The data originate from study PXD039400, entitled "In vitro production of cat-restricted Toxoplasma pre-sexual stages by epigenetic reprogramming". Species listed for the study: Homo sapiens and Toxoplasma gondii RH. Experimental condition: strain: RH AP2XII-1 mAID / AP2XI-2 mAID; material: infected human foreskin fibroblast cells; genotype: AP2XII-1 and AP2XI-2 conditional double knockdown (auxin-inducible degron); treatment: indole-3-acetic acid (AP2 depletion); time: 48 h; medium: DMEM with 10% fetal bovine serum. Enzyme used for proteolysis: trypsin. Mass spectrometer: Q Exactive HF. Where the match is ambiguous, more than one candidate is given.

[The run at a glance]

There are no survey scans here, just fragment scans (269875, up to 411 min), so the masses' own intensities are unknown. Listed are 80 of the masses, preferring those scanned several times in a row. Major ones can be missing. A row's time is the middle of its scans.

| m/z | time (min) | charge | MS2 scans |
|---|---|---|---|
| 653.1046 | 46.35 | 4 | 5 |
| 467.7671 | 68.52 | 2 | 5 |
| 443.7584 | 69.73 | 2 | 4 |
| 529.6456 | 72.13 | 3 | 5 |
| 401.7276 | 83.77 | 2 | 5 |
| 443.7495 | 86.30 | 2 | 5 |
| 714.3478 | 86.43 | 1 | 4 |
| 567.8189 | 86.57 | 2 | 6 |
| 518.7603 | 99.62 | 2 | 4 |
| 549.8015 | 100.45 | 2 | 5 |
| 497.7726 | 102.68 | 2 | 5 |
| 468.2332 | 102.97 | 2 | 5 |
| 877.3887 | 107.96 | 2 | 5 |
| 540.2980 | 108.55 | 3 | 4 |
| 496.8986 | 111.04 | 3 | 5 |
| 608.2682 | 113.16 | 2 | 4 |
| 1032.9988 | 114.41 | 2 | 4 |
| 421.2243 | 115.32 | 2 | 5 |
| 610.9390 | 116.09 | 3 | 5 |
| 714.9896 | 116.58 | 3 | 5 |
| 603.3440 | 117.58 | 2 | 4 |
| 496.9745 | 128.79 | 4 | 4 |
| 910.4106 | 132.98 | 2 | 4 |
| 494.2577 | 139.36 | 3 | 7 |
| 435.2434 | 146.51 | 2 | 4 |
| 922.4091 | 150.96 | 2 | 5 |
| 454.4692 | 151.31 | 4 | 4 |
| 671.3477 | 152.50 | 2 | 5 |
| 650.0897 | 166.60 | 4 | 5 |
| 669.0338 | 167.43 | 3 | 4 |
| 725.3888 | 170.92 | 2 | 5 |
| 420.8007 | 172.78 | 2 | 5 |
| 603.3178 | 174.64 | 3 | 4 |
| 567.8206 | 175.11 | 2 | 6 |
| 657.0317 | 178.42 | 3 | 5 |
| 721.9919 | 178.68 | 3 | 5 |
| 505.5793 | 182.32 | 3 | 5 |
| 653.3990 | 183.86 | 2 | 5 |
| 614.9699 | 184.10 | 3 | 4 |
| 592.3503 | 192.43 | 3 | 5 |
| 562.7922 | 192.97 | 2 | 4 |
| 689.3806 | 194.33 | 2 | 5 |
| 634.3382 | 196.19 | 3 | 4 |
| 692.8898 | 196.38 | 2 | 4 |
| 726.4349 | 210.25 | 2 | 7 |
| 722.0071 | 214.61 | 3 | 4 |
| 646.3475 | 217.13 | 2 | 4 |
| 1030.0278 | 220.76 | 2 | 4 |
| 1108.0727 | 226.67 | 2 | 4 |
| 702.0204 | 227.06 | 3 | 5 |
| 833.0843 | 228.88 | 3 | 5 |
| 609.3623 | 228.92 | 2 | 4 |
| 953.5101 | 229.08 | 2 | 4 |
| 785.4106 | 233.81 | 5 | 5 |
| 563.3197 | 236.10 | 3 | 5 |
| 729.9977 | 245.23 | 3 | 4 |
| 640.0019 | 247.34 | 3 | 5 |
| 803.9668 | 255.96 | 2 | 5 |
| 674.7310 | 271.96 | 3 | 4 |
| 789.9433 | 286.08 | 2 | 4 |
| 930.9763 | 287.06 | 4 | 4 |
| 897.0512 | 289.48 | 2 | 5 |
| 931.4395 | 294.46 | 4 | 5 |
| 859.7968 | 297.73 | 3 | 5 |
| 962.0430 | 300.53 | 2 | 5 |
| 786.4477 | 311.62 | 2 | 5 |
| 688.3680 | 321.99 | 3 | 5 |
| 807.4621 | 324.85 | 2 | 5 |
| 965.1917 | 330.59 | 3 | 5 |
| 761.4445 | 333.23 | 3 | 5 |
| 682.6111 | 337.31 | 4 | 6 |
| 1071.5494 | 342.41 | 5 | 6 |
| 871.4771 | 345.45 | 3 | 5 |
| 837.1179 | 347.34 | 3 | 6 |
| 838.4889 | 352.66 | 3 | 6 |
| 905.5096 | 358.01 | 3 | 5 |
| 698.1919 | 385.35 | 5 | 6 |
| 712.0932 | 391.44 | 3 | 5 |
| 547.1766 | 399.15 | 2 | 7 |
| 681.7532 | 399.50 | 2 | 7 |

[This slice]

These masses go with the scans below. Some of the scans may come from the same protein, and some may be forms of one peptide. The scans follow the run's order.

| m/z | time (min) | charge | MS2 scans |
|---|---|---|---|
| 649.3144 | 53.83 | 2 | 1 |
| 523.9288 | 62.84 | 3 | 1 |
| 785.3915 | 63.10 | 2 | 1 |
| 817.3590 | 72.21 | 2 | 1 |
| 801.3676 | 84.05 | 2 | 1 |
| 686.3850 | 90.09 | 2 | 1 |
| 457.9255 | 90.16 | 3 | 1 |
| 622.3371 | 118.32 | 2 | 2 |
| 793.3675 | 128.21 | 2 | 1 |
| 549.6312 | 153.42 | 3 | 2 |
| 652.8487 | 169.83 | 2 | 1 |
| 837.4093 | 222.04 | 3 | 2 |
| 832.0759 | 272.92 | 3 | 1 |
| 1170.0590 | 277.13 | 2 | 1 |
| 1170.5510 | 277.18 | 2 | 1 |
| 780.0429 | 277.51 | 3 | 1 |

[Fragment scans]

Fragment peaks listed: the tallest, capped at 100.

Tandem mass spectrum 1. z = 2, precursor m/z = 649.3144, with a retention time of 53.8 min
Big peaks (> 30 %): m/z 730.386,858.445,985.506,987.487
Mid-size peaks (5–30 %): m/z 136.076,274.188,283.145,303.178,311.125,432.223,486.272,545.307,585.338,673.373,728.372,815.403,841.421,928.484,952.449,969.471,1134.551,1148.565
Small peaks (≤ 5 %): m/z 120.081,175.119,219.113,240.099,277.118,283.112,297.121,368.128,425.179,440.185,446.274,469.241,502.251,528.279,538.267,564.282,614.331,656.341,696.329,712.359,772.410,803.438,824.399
Proposed sequence: YFEQGQLEQR
Confidence: confident, 99%
Explained peaks: y8 987.487, y6 730.386, y7 858.445, y8-H2O 969.471, y7-NH3 841.421, y9 1134.551, a2 283.145, y4 545.307, y2 303.178, Imm-Y 136.076, y3 432.223, y1 175.119, Imm-F 120.081, y5-NH3 656.341, b3 440.185, internal-FE 277.118, y4-NH3 528.279
Likely interfering peptide: M[Oxidation]YGLSNQPDVR, charge 2, m/z 648.31; its peaks: y2 274.188, b3 368.128, y4 486.272, y5 614.331, y6 728.372, y7 815.403, y8 928.484, y9 985.506, y10 1148.565

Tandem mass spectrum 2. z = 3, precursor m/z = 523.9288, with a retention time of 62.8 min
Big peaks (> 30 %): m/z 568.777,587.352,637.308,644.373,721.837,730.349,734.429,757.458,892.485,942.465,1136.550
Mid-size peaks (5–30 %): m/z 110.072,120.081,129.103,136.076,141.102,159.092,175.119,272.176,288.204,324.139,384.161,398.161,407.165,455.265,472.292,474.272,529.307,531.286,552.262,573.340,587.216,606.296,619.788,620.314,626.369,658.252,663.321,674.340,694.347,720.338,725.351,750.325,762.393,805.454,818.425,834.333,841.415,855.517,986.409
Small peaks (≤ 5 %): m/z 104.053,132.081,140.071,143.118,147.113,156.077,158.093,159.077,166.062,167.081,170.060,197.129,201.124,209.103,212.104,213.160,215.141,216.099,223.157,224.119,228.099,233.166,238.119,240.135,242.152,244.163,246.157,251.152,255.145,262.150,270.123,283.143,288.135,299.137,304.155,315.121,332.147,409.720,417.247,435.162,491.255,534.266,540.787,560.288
Proposed sequence: QTMEDAHIATPSLR
Confidence: confident, 99%
Explained peaks: y6 644.373, y7 757.458, b6-H2O 658.252, y4 472.292, y2 288.204, y9-H2O++ 474.272, y5 573.340, y1 175.119, b5-H2O 587.216, Imm-H 110.072, b7-H2O++ 398.161, y6-H2O 626.369, y4-NH3 455.265, b7++ 407.165, b2-H2O 212.104, y1-NH3 158.093, Imm-M 104.053

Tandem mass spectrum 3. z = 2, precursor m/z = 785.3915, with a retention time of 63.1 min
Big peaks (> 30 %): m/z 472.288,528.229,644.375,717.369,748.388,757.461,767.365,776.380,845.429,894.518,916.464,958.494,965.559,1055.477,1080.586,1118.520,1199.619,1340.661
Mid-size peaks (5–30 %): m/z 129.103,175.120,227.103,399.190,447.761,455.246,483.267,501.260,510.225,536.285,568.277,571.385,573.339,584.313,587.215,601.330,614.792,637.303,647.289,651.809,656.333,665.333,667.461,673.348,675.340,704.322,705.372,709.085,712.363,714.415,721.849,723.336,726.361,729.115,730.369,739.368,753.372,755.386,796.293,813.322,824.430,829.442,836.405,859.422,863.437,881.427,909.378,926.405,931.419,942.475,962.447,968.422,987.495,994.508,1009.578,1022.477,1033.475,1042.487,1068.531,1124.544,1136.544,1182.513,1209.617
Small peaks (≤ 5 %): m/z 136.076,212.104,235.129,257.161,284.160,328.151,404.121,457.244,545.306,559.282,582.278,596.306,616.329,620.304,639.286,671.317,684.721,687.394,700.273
The same neutral mass as scan 2, at another charge and at about the same time. The peaks in common include that scan's y1, y4, y5, y6 and y7.
Proposed sequence: QTMEDAHIATPSLR
Confidence: confident, 99%
Explained peaks: y6 644.375, p-H2O++ 776.380, y8 894.518, y7 757.461, y12 1340.661, y10 1080.586, y9 965.559, y4 472.288, b7-NH3 796.293, y11 1209.617, y5 573.339, y1 175.120, b5-H2O 587.215, b7 813.322, b8 926.405, y13-H2O++ 712.363, b8-NH3 909.378, y8++ 447.761, b2-H2O 212.104, y11-H2O++ 596.306

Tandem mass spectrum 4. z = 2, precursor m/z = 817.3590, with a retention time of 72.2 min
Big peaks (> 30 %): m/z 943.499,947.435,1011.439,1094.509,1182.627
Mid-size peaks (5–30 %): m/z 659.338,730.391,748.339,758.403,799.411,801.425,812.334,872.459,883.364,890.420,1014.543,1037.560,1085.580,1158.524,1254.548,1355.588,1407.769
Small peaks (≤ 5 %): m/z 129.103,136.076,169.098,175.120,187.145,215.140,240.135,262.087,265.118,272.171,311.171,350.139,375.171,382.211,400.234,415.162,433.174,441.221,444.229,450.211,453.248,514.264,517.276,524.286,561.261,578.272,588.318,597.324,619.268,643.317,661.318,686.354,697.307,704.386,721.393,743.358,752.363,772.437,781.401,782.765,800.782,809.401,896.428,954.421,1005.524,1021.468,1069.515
Proposed sequence: TITC[Carbamidomethyl]FGAASM[Oxidation]QGW[Dioxidation]R
Confidence: possible, 40%
Explained peaks: y9-CH4SO 947.435, y9 1011.439, y10-CH4SO 1094.509, y12-CH4SO 1355.588, y7 883.364, y6-CH4SO 748.339, y6 812.334, y8-CH4SO 890.420, a2 187.145, y8 954.421, y1 175.120, b2 215.140, y4 578.272, y3 450.211

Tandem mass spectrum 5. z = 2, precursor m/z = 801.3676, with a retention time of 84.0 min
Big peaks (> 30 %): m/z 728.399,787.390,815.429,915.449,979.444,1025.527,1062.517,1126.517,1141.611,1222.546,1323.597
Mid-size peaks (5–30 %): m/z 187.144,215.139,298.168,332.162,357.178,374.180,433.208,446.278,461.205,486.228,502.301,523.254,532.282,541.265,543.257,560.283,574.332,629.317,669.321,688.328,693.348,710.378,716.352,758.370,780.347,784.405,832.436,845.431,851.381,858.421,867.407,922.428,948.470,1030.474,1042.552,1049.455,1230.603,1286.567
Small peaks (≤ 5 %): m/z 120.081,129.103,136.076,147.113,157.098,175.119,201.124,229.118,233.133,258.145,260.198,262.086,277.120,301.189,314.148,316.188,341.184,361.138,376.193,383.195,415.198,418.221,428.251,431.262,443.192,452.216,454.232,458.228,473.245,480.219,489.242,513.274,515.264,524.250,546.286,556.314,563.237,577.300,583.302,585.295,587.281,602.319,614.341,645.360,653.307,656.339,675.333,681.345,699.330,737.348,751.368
Proposed sequence: TITC[Carbamidomethyl]FGAASM[Oxidation]QGWR
Confidence: confident, 99%
Explained peaks: y9-CH4SO 915.449, y10-CH4SO 1062.517, y9 979.444, y10 1126.517, y12-CH4SO 1323.597, y11-CH4SO 1222.546, y7-CH4SO 787.390, y6 780.347, y6-CH4SO 716.352, y7 851.381, y8-CH4SO 858.421, y8 922.428, a2 187.144, b2 215.139, y5-CH4SO 629.317, y1 175.119, Imm-F 120.081, y3 418.221, b3 316.188
Likely interfering peptide: SPFEVQVSPEAGVQK, charge 2, m/z 801.41; its peaks: y1 147.113, b3 332.162, y4 431.262, b4 461.205, y5 502.301, b6 688.328, y7 728.399, y8 815.429, y10 1042.552

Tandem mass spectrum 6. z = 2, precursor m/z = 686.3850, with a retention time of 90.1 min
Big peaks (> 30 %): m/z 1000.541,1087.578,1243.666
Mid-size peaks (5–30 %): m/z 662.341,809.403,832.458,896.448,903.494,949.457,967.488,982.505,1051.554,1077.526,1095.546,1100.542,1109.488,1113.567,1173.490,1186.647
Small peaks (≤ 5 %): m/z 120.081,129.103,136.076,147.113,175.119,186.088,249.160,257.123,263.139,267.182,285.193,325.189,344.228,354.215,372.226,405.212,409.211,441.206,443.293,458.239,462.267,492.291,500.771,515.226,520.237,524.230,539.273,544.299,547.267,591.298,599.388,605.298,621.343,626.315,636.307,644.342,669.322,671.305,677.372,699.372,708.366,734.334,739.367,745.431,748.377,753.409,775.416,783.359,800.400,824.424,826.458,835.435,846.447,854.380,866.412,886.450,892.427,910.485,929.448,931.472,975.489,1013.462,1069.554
Proposed sequence: KGVSPAGLAESLSR
Confidence: confident, 99%
Explained peaks: y10 1000.541, y11 1087.578, y13 1243.666, y8 832.458, y6 662.341, y9 903.494, y12 1186.647, y11-H2O 1069.554, b10 910.485, p-H2O++ 677.372, b4 372.226, y4 462.267, b4-H2O 354.215, y1 175.119, y9-NH3 886.450, b3 285.193, y10++ 500.771, y11++ 544.299, y6-H2O 644.342, b3-H2O 267.182, a4 344.228

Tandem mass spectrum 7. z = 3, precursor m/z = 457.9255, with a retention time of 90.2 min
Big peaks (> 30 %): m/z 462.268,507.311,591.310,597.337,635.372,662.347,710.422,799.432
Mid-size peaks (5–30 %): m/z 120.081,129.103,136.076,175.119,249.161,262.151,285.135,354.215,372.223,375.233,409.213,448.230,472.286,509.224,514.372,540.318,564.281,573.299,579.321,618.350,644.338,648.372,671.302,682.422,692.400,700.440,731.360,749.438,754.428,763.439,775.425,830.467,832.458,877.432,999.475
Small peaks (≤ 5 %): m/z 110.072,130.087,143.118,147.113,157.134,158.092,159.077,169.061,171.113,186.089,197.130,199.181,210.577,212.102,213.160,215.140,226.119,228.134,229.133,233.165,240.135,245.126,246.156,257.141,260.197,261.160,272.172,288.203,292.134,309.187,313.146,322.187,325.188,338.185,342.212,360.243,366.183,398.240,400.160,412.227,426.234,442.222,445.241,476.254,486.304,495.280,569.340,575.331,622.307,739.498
Same neutral mass as scan 6, at another charge and at about the same time. Recurring here: scan 6's b4, y1, y4, y6 and y8.
Proposed sequence: KGVSPAGLAESLSR
Confidence: confident, 99%
Explained peaks: y6 662.347, b7 597.337, y5 591.310, y4 462.268, b8 710.422, y5-H2O 573.299, y8 832.458, y1 175.119, y6-H2O 644.338, a8 682.422, y7 775.425, y2 262.151, b6 540.318, y3 375.233, b7-H2O 579.321, b9-H2O 763.439, b4-H2O 354.215, b4 372.223, y4-NH3 445.241, y2-NH3 245.126, a7 569.340, y1-NH3 158.092, internal-GL 171.113, internal-PAG 226.119, internal-GL-CO 143.118

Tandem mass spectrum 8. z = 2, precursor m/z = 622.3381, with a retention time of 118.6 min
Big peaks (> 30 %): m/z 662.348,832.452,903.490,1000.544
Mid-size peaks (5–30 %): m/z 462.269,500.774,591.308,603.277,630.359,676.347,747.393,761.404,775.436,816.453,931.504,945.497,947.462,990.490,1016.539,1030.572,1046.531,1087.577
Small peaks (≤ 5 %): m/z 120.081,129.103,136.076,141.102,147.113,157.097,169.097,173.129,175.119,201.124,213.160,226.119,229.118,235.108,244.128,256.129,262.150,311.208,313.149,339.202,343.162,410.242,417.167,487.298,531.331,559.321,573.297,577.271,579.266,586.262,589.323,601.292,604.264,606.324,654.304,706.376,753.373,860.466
Compared with scan 7, this peptide measures about 128.09 Da lighter. Shared peaks include scan 7's y1, y2, y4, y5, y6, y7 and y8. Moved by the same mass: that scan's b4 to 244.128 (b3 here).
Proposed sequence: GVSPAGLAESLSR
Confidence: confident, 99%
Explained peaks: y8 832.452, y9 903.490, y10 1000.544, y6 662.348, y11 1087.577, y7 775.436, y5 591.308, y10++ 500.774, y4 462.269, y1 175.119, a2 129.103, internal-SL 201.124, internal-SL-CO 173.129, b3-H2O 226.119, b2 157.097, internal-PAGL 339.202, b3 244.128, internal-PA 169.097, y5-H2O 573.297, internal-PA-CO 141.102, internal-SPAG 313.149, internal-PAGLA 410.242, internal-SPA 256.129, y2 262.150

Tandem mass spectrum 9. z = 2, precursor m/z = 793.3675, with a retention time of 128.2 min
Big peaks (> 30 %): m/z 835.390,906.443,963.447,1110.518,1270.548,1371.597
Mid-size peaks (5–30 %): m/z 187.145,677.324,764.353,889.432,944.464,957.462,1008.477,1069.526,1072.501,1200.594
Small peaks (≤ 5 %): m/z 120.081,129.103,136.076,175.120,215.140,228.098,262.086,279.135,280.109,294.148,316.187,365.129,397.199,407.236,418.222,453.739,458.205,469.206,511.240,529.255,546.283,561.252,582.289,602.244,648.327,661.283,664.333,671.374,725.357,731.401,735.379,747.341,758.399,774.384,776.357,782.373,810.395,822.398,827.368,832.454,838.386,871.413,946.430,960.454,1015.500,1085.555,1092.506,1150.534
Against scan 5, the neutral mass is about 16.00 Da lighter. Shared peaks include that scan's b2, b3, y1 and y3. Shifted by that mass: scan 5's y6 to 764.353, y7 to 835.390, y9 to 963.447, y10 to 1110.518.
Proposed sequence: TITC[Carbamidomethyl]FGAASMQGWR
Confidence: confident, 99%
Explained peaks: y9 963.447, y10 1110.518, y12 1371.597, y11 1270.548, y7 835.390, y6 764.353, y5 677.324, a2 187.145, y10-H2O 1092.506, b2 215.140, y3 418.222, y9-NH3 946.430, y4 546.283, internal-TC[Carbamidomethyl] 262.086, y1 175.120, Imm-F 120.081, b3 316.187, b4-H2O 458.205, internal-C[Carbamidomethyl]FG 365.129, y4-NH3 529.255

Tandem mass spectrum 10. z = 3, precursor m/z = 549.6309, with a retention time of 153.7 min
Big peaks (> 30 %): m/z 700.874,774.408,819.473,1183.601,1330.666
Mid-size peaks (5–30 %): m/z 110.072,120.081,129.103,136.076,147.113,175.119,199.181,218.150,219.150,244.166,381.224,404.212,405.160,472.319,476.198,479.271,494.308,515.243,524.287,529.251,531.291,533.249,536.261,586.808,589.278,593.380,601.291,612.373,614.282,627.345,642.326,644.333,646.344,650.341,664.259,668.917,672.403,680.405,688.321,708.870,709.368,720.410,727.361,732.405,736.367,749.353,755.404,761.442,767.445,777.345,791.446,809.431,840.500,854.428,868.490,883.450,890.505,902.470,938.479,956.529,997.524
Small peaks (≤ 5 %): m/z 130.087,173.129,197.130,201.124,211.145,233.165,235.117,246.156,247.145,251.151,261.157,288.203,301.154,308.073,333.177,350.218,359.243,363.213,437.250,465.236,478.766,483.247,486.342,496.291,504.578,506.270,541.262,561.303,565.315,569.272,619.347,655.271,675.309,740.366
Proposed sequence: VFLDRLEQIEADAK
Confidence: confident, 99%
Explained peaks: y12++ 700.874, y7 774.408, y11++ 644.333, Imm-F 120.081, y10++ 586.808, y2 218.150, y1-H2O 129.103, a2 219.150, y4 404.212, y5 533.249, y6 646.344, y1 147.113, y5-H2O 515.243, b7++ 437.250, y3 333.177, y2-NH3 201.124, y1-NH3 130.087, b2 247.145
Likely interfering peptide: LPFC[Carbamidomethyl]AMGVSSVIHPK, charge 3, m/z 548.29; its peaks: b2 211.145, y2 244.166, y3 381.224, y4 494.308, b5 589.278, y5 593.380, y7 767.445, b7 777.345

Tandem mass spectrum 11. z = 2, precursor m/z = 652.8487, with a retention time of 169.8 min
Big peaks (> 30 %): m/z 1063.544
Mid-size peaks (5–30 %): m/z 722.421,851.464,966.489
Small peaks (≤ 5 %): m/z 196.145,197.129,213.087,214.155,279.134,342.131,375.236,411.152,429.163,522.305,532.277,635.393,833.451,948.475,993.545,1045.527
Proposed sequence: QLPDESIFSLR
Confidence: confident, 99%
Explained peaks: y9 1063.544, y7 851.464, y8 966.489, y6 722.421, y4 522.305, a2 214.155, y9-H2O 1045.527, y5 635.393, y7-H2O 833.451, y9++ 532.277, internal-PDE 342.131, y8-H2O 948.475, y3 375.236, internal-PD 213.087, internal-PDES 429.163

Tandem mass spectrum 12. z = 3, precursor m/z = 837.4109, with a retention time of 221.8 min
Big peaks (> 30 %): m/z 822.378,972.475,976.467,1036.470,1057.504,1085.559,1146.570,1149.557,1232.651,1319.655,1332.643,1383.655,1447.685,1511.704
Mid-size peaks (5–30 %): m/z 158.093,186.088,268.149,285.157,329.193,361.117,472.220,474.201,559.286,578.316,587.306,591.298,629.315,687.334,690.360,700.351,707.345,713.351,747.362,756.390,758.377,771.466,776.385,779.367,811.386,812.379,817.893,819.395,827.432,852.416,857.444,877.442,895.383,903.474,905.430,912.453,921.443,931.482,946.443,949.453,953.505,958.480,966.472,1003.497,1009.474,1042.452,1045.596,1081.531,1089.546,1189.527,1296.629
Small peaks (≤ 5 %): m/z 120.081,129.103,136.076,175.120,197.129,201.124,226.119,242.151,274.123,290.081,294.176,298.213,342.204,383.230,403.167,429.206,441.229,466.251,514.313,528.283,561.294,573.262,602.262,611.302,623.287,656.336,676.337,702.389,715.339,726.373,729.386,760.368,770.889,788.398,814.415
Proposed sequence: NAVLC[Carbamidomethyl]EALQQSFLDVDEQM[Oxidation]KR
Confidence: confident, 99%
Explained peaks: y11 1383.655, y11-CH4SO 1319.655, y9-CH4SO 1085.559, y8 1036.470, y9 1149.557, y8-CH4SO 972.475, y6 822.378, y12 1511.704, y7-CH4SO 857.444, y7 921.443, y13-H2O++ 811.386, b3 285.157, y10 1296.629, y5 707.345, internal-C[Carbamidomethyl]EA 361.117, y6-CH4SO 758.377, internal-LC[Carbamidomethyl]EA 474.201, y15++ 912.453, y12-H2O++ 747.362, b2 186.088, y4 578.316, a2 158.093, Imm-F 120.081, y1 175.120, y4-CH4SO 514.313, internal-LC[Carbamidomethyl]E 403.167
Likely interfering peptide: LIDWGLAEFYHPGR, charge 2, m/z 837.43; its peaks: y3 329.193, b3 342.204, y4 466.251, b4 528.283, y5 629.315, y6 776.385, y7 905.430, y8 976.467, y9 1089.546, y10 1146.570, y11 1332.643, y12 1447.685

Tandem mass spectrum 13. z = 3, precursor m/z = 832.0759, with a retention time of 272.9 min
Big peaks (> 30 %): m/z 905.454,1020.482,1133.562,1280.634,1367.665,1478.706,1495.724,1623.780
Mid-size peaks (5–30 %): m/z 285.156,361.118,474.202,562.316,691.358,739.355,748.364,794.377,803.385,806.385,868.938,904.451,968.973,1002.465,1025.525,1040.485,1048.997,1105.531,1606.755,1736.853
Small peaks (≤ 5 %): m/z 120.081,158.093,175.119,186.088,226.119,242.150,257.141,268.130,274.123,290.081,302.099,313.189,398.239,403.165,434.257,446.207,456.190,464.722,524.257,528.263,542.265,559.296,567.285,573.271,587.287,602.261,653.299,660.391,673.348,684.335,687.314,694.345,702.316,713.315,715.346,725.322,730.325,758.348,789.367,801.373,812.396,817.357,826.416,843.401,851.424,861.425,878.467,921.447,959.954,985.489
Against scan 12, the neutral mass is about 16.00 Da lighter. Shared peaks include scan 12's b2, b3 and y1. Moved by the same mass: that scan's y4 to 562.316, y6 to 806.385, y7 to 905.454, y8 to 1020.482, y9 to 1133.562.
Proposed sequence: NAVLC[Carbamidomethyl]EALQQSFLDVDEQMKR
Confidence: confident, 99%
Explained peaks: y11 1367.665, y8 1020.482, y12 1495.724, y9 1133.562, y10 1280.634, y13 1623.780, y7 905.454, y12-NH3 1478.706, y13-NH3 1606.755, y6 806.385, y5 691.358, y13-H2O++ 803.385, y18++ 1105.531, y14 1736.853, b3 285.156, internal-C[Carbamidomethyl]EA 361.118, internal-LC[Carbamidomethyl]EA 474.202, y17-NH3++ 1040.485, y15++ 904.451, y17++ 1048.997, y14++ 868.938, y16++ 968.973, y8-H2O 1002.465, y12-H2O++ 739.355, y12++ 748.364, y4 562.316, b2 186.088, y13++ 812.396, a2 158.093, y11++ 684.335, internal-LC[Carbamidomethyl]E 403.165, internal-C[Carbamidomethyl]E 290.081, y5-H2O 673.348, y9++ 567.285, b3-NH3 268.130, internal-LC[Carbamidomethyl] 274.123, y3 434.257, y1 175.119, b7 758.348, Imm-F 120.081, internal-ALQ 313.189, internal-LQ 242.150, b4 398.239, b6 687.314

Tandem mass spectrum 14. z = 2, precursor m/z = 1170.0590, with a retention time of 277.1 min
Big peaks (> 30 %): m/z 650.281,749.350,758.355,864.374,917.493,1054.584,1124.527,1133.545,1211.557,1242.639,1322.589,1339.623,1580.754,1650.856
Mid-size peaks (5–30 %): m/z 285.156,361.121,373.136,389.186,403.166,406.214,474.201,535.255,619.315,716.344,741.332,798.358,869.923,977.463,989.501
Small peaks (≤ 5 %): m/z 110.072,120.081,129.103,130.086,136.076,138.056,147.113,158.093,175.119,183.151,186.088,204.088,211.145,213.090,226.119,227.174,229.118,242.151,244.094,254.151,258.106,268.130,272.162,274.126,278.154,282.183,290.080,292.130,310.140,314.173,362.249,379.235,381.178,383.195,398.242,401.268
Proposed sequence: NAVLC[Carbamidomethyl]EALQQSFLDVDEQMK at M+1
Confidence: confident, 99%
Explained peaks: y10 1211.557, y13 1580.754, y9 1124.527, y11-NH3 1322.589, y11 1339.623, y7 864.374, y6 749.350, y5 650.281, b7 758.355, internal-LC[Carbamidomethyl]EA 474.201, b3 285.156, y8 977.463, b7-NH3 741.332, y4 535.255, y3 406.214, y3-NH3 389.186, internal-LC[Carbamidomethyl]E 403.166, internal-DEQ 373.136, y2 278.154, internal-EAL 314.173, b2 186.088, b4 398.242, internal-C[Carbamidomethyl]E 290.080, a2 158.093, b3-NH3 268.130, internal-LD 229.118, y1-H2O 129.103, y1 147.113, internal-LQ 242.151, internal-EQ 258.106, Imm-F 120.081, y1-NH3 130.086

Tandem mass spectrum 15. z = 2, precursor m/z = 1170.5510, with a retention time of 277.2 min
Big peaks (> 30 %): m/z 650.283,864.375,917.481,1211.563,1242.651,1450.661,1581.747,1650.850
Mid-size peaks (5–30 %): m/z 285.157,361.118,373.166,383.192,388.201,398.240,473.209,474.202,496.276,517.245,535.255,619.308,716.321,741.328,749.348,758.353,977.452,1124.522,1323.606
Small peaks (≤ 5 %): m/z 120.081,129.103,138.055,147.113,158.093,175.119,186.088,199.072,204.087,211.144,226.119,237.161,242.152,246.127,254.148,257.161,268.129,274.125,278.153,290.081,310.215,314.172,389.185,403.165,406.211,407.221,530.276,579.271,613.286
Proposed sequence: NAVLC[Carbamidomethyl]EALQ[Deamidated]QSFLDVDEQMK at M+1
Confidence: possible, 55%
Other possibilities: NAVLC[Carbamidomethyl]EALQQ[Deamidated]SFLDVDEQMK at M+1 (unlikely, 35%)
Explained peaks under the best match: y10 1211.563, y12-H2O 1450.661, y7 864.375, y13 1581.747, y5 650.283, y9 1124.522, y6 749.348, y8 977.452, b3 285.157, internal-LC[Carbamidomethyl]EA 474.202, y4 535.255, b7-NH3 741.328, b7 758.353, internal-C[Carbamidomethyl]EA 361.118, y3-H2O 388.201, y4-H2O 517.245, b4 398.240, b2 186.088, y3 406.211, internal-LC[Carbamidomethyl]E 403.165, internal-C[Carbamidomethyl]E 290.081, b3-NH3 268.129, y3-NH3 389.185, y2 278.153, a2 158.093, internal-EAL 314.172, Imm-F 120.081, y1-H2O 129.103, a3 257.161, y1 147.113

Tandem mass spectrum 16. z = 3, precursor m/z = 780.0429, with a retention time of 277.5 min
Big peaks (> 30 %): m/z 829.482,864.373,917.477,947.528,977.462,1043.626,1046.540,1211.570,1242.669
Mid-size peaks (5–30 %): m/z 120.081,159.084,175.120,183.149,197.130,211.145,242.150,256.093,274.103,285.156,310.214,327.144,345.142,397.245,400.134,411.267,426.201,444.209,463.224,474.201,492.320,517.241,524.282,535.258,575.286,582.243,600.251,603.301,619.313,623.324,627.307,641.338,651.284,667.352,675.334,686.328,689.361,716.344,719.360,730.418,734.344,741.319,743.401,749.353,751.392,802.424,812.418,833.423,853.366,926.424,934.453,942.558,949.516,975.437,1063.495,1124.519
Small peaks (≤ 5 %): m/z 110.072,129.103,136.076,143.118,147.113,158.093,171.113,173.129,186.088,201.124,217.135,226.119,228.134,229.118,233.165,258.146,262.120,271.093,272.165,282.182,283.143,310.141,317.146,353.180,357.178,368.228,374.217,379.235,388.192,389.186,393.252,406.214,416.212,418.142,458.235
Against scan 13, this peptide measures about 156.10 Da lighter. The peaks in common include scan 13's b2 and b3. Shifted by that mass: scan 13's y4 to 406.214 (y3 here), y5 to 535.258 (y4 here), y7 to 749.353 (y6 here), y8 to 864.373 (y7 here), y9 to 977.462 (y8 here).
Proposed sequence: NAVLC[Carbamidomethyl]EALQQSFLDVDEQMK
Confidence: confident, 99%
Explained peaks: y8 977.462, y7 864.373, y10 1211.570, y12++ 734.344, y9 1124.519, y6 749.353, b7-NH3 741.319, y4 535.258, Imm-F 120.081, b3 285.156, internal-LC[Carbamidomethyl]EA 474.201, y4-H2O 517.241, y3 406.214, y1-H2O 129.103, y1 147.113, a2 158.093, b2 186.088, y3-NH3 389.186

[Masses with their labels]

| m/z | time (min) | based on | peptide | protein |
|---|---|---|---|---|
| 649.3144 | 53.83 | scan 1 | YFEQGQLEQR | protein-serine/threonine phosphatase (B9Q4R2) |
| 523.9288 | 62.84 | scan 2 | QTMEDAHIATPSLR | protein-serine/threonine phosphatase (B9Q4R2) |
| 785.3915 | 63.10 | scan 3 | QTMEDAHIATPSLR | protein-serine/threonine phosphatase (B9Q4R2) |
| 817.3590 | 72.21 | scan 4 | TITC[Carbamidomethyl]FGAASM[Oxidation]QGW[Dioxidation]R (only a guess) | protein-serine/threonine phosphatase (B9Q4R2), if the peptide is right |
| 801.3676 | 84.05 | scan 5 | TITC[Carbamidomethyl]FGAASM[Oxidation]QGWR | protein-serine/threonine phosphatase (B9Q4R2) |
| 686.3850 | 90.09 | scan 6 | KGVSPAGLAESLSR | protein-serine/threonine phosphatase (B9Q4R2) |
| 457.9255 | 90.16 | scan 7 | KGVSPAGLAESLSR | protein-serine/threonine phosphatase (B9Q4R2) |
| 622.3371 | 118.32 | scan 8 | GVSPAGLAESLSR | protein-serine/threonine phosphatase (B9Q4R2) |
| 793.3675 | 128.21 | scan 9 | TITC[Carbamidomethyl]FGAASMQGWR | protein-serine/threonine phosphatase (B9Q4R2) |
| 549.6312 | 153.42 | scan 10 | VFLDRLEQIEADAK | protein-serine/threonine phosphatase (B9Q4R2) |
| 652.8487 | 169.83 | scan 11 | QLPDESIFSLR | protein-serine/threonine phosphatase (B9Q4R2) |
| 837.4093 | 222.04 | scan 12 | NAVLC[Carbamidomethyl]EALQQSFLDVDEQM[Oxidation]KR | protein-serine/threonine phosphatase (B9Q4R2) |
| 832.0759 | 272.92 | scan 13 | NAVLC[Carbamidomethyl]EALQQSFLDVDEQMKR | protein-serine/threonine phosphatase (B9Q4R2) |
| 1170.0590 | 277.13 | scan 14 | NAVLC[Carbamidomethyl]EALQQSFLDVDEQMK at M+1 | protein-serine/threonine phosphatase (B9Q4R2) |
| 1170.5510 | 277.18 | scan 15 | NAVLC[Carbamidomethyl]EALQ[Deamidated]QSFLDVDEQMK at M+1 (uncertain) | protein-serine/threonine phosphatase (B9Q4R2) |
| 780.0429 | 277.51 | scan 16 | NAVLC[Carbamidomethyl]EALQQSFLDVDEQMK | protein-serine/threonine phosphatase (B9Q4R2) |

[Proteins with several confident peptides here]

- Scans 1, 2, 3, 5, 6, 7, 8, 9, 10, 11, 12, 13, 14, 15 and 16: 9 peptides of protein-serine/threonine phosphatase (BN1205_023300, B9Q4R2, Toxoplasma gondii). These scans cover residues 23-50, 107-166 and 176-185 of its 547 residues. Scan 4 may belong here too.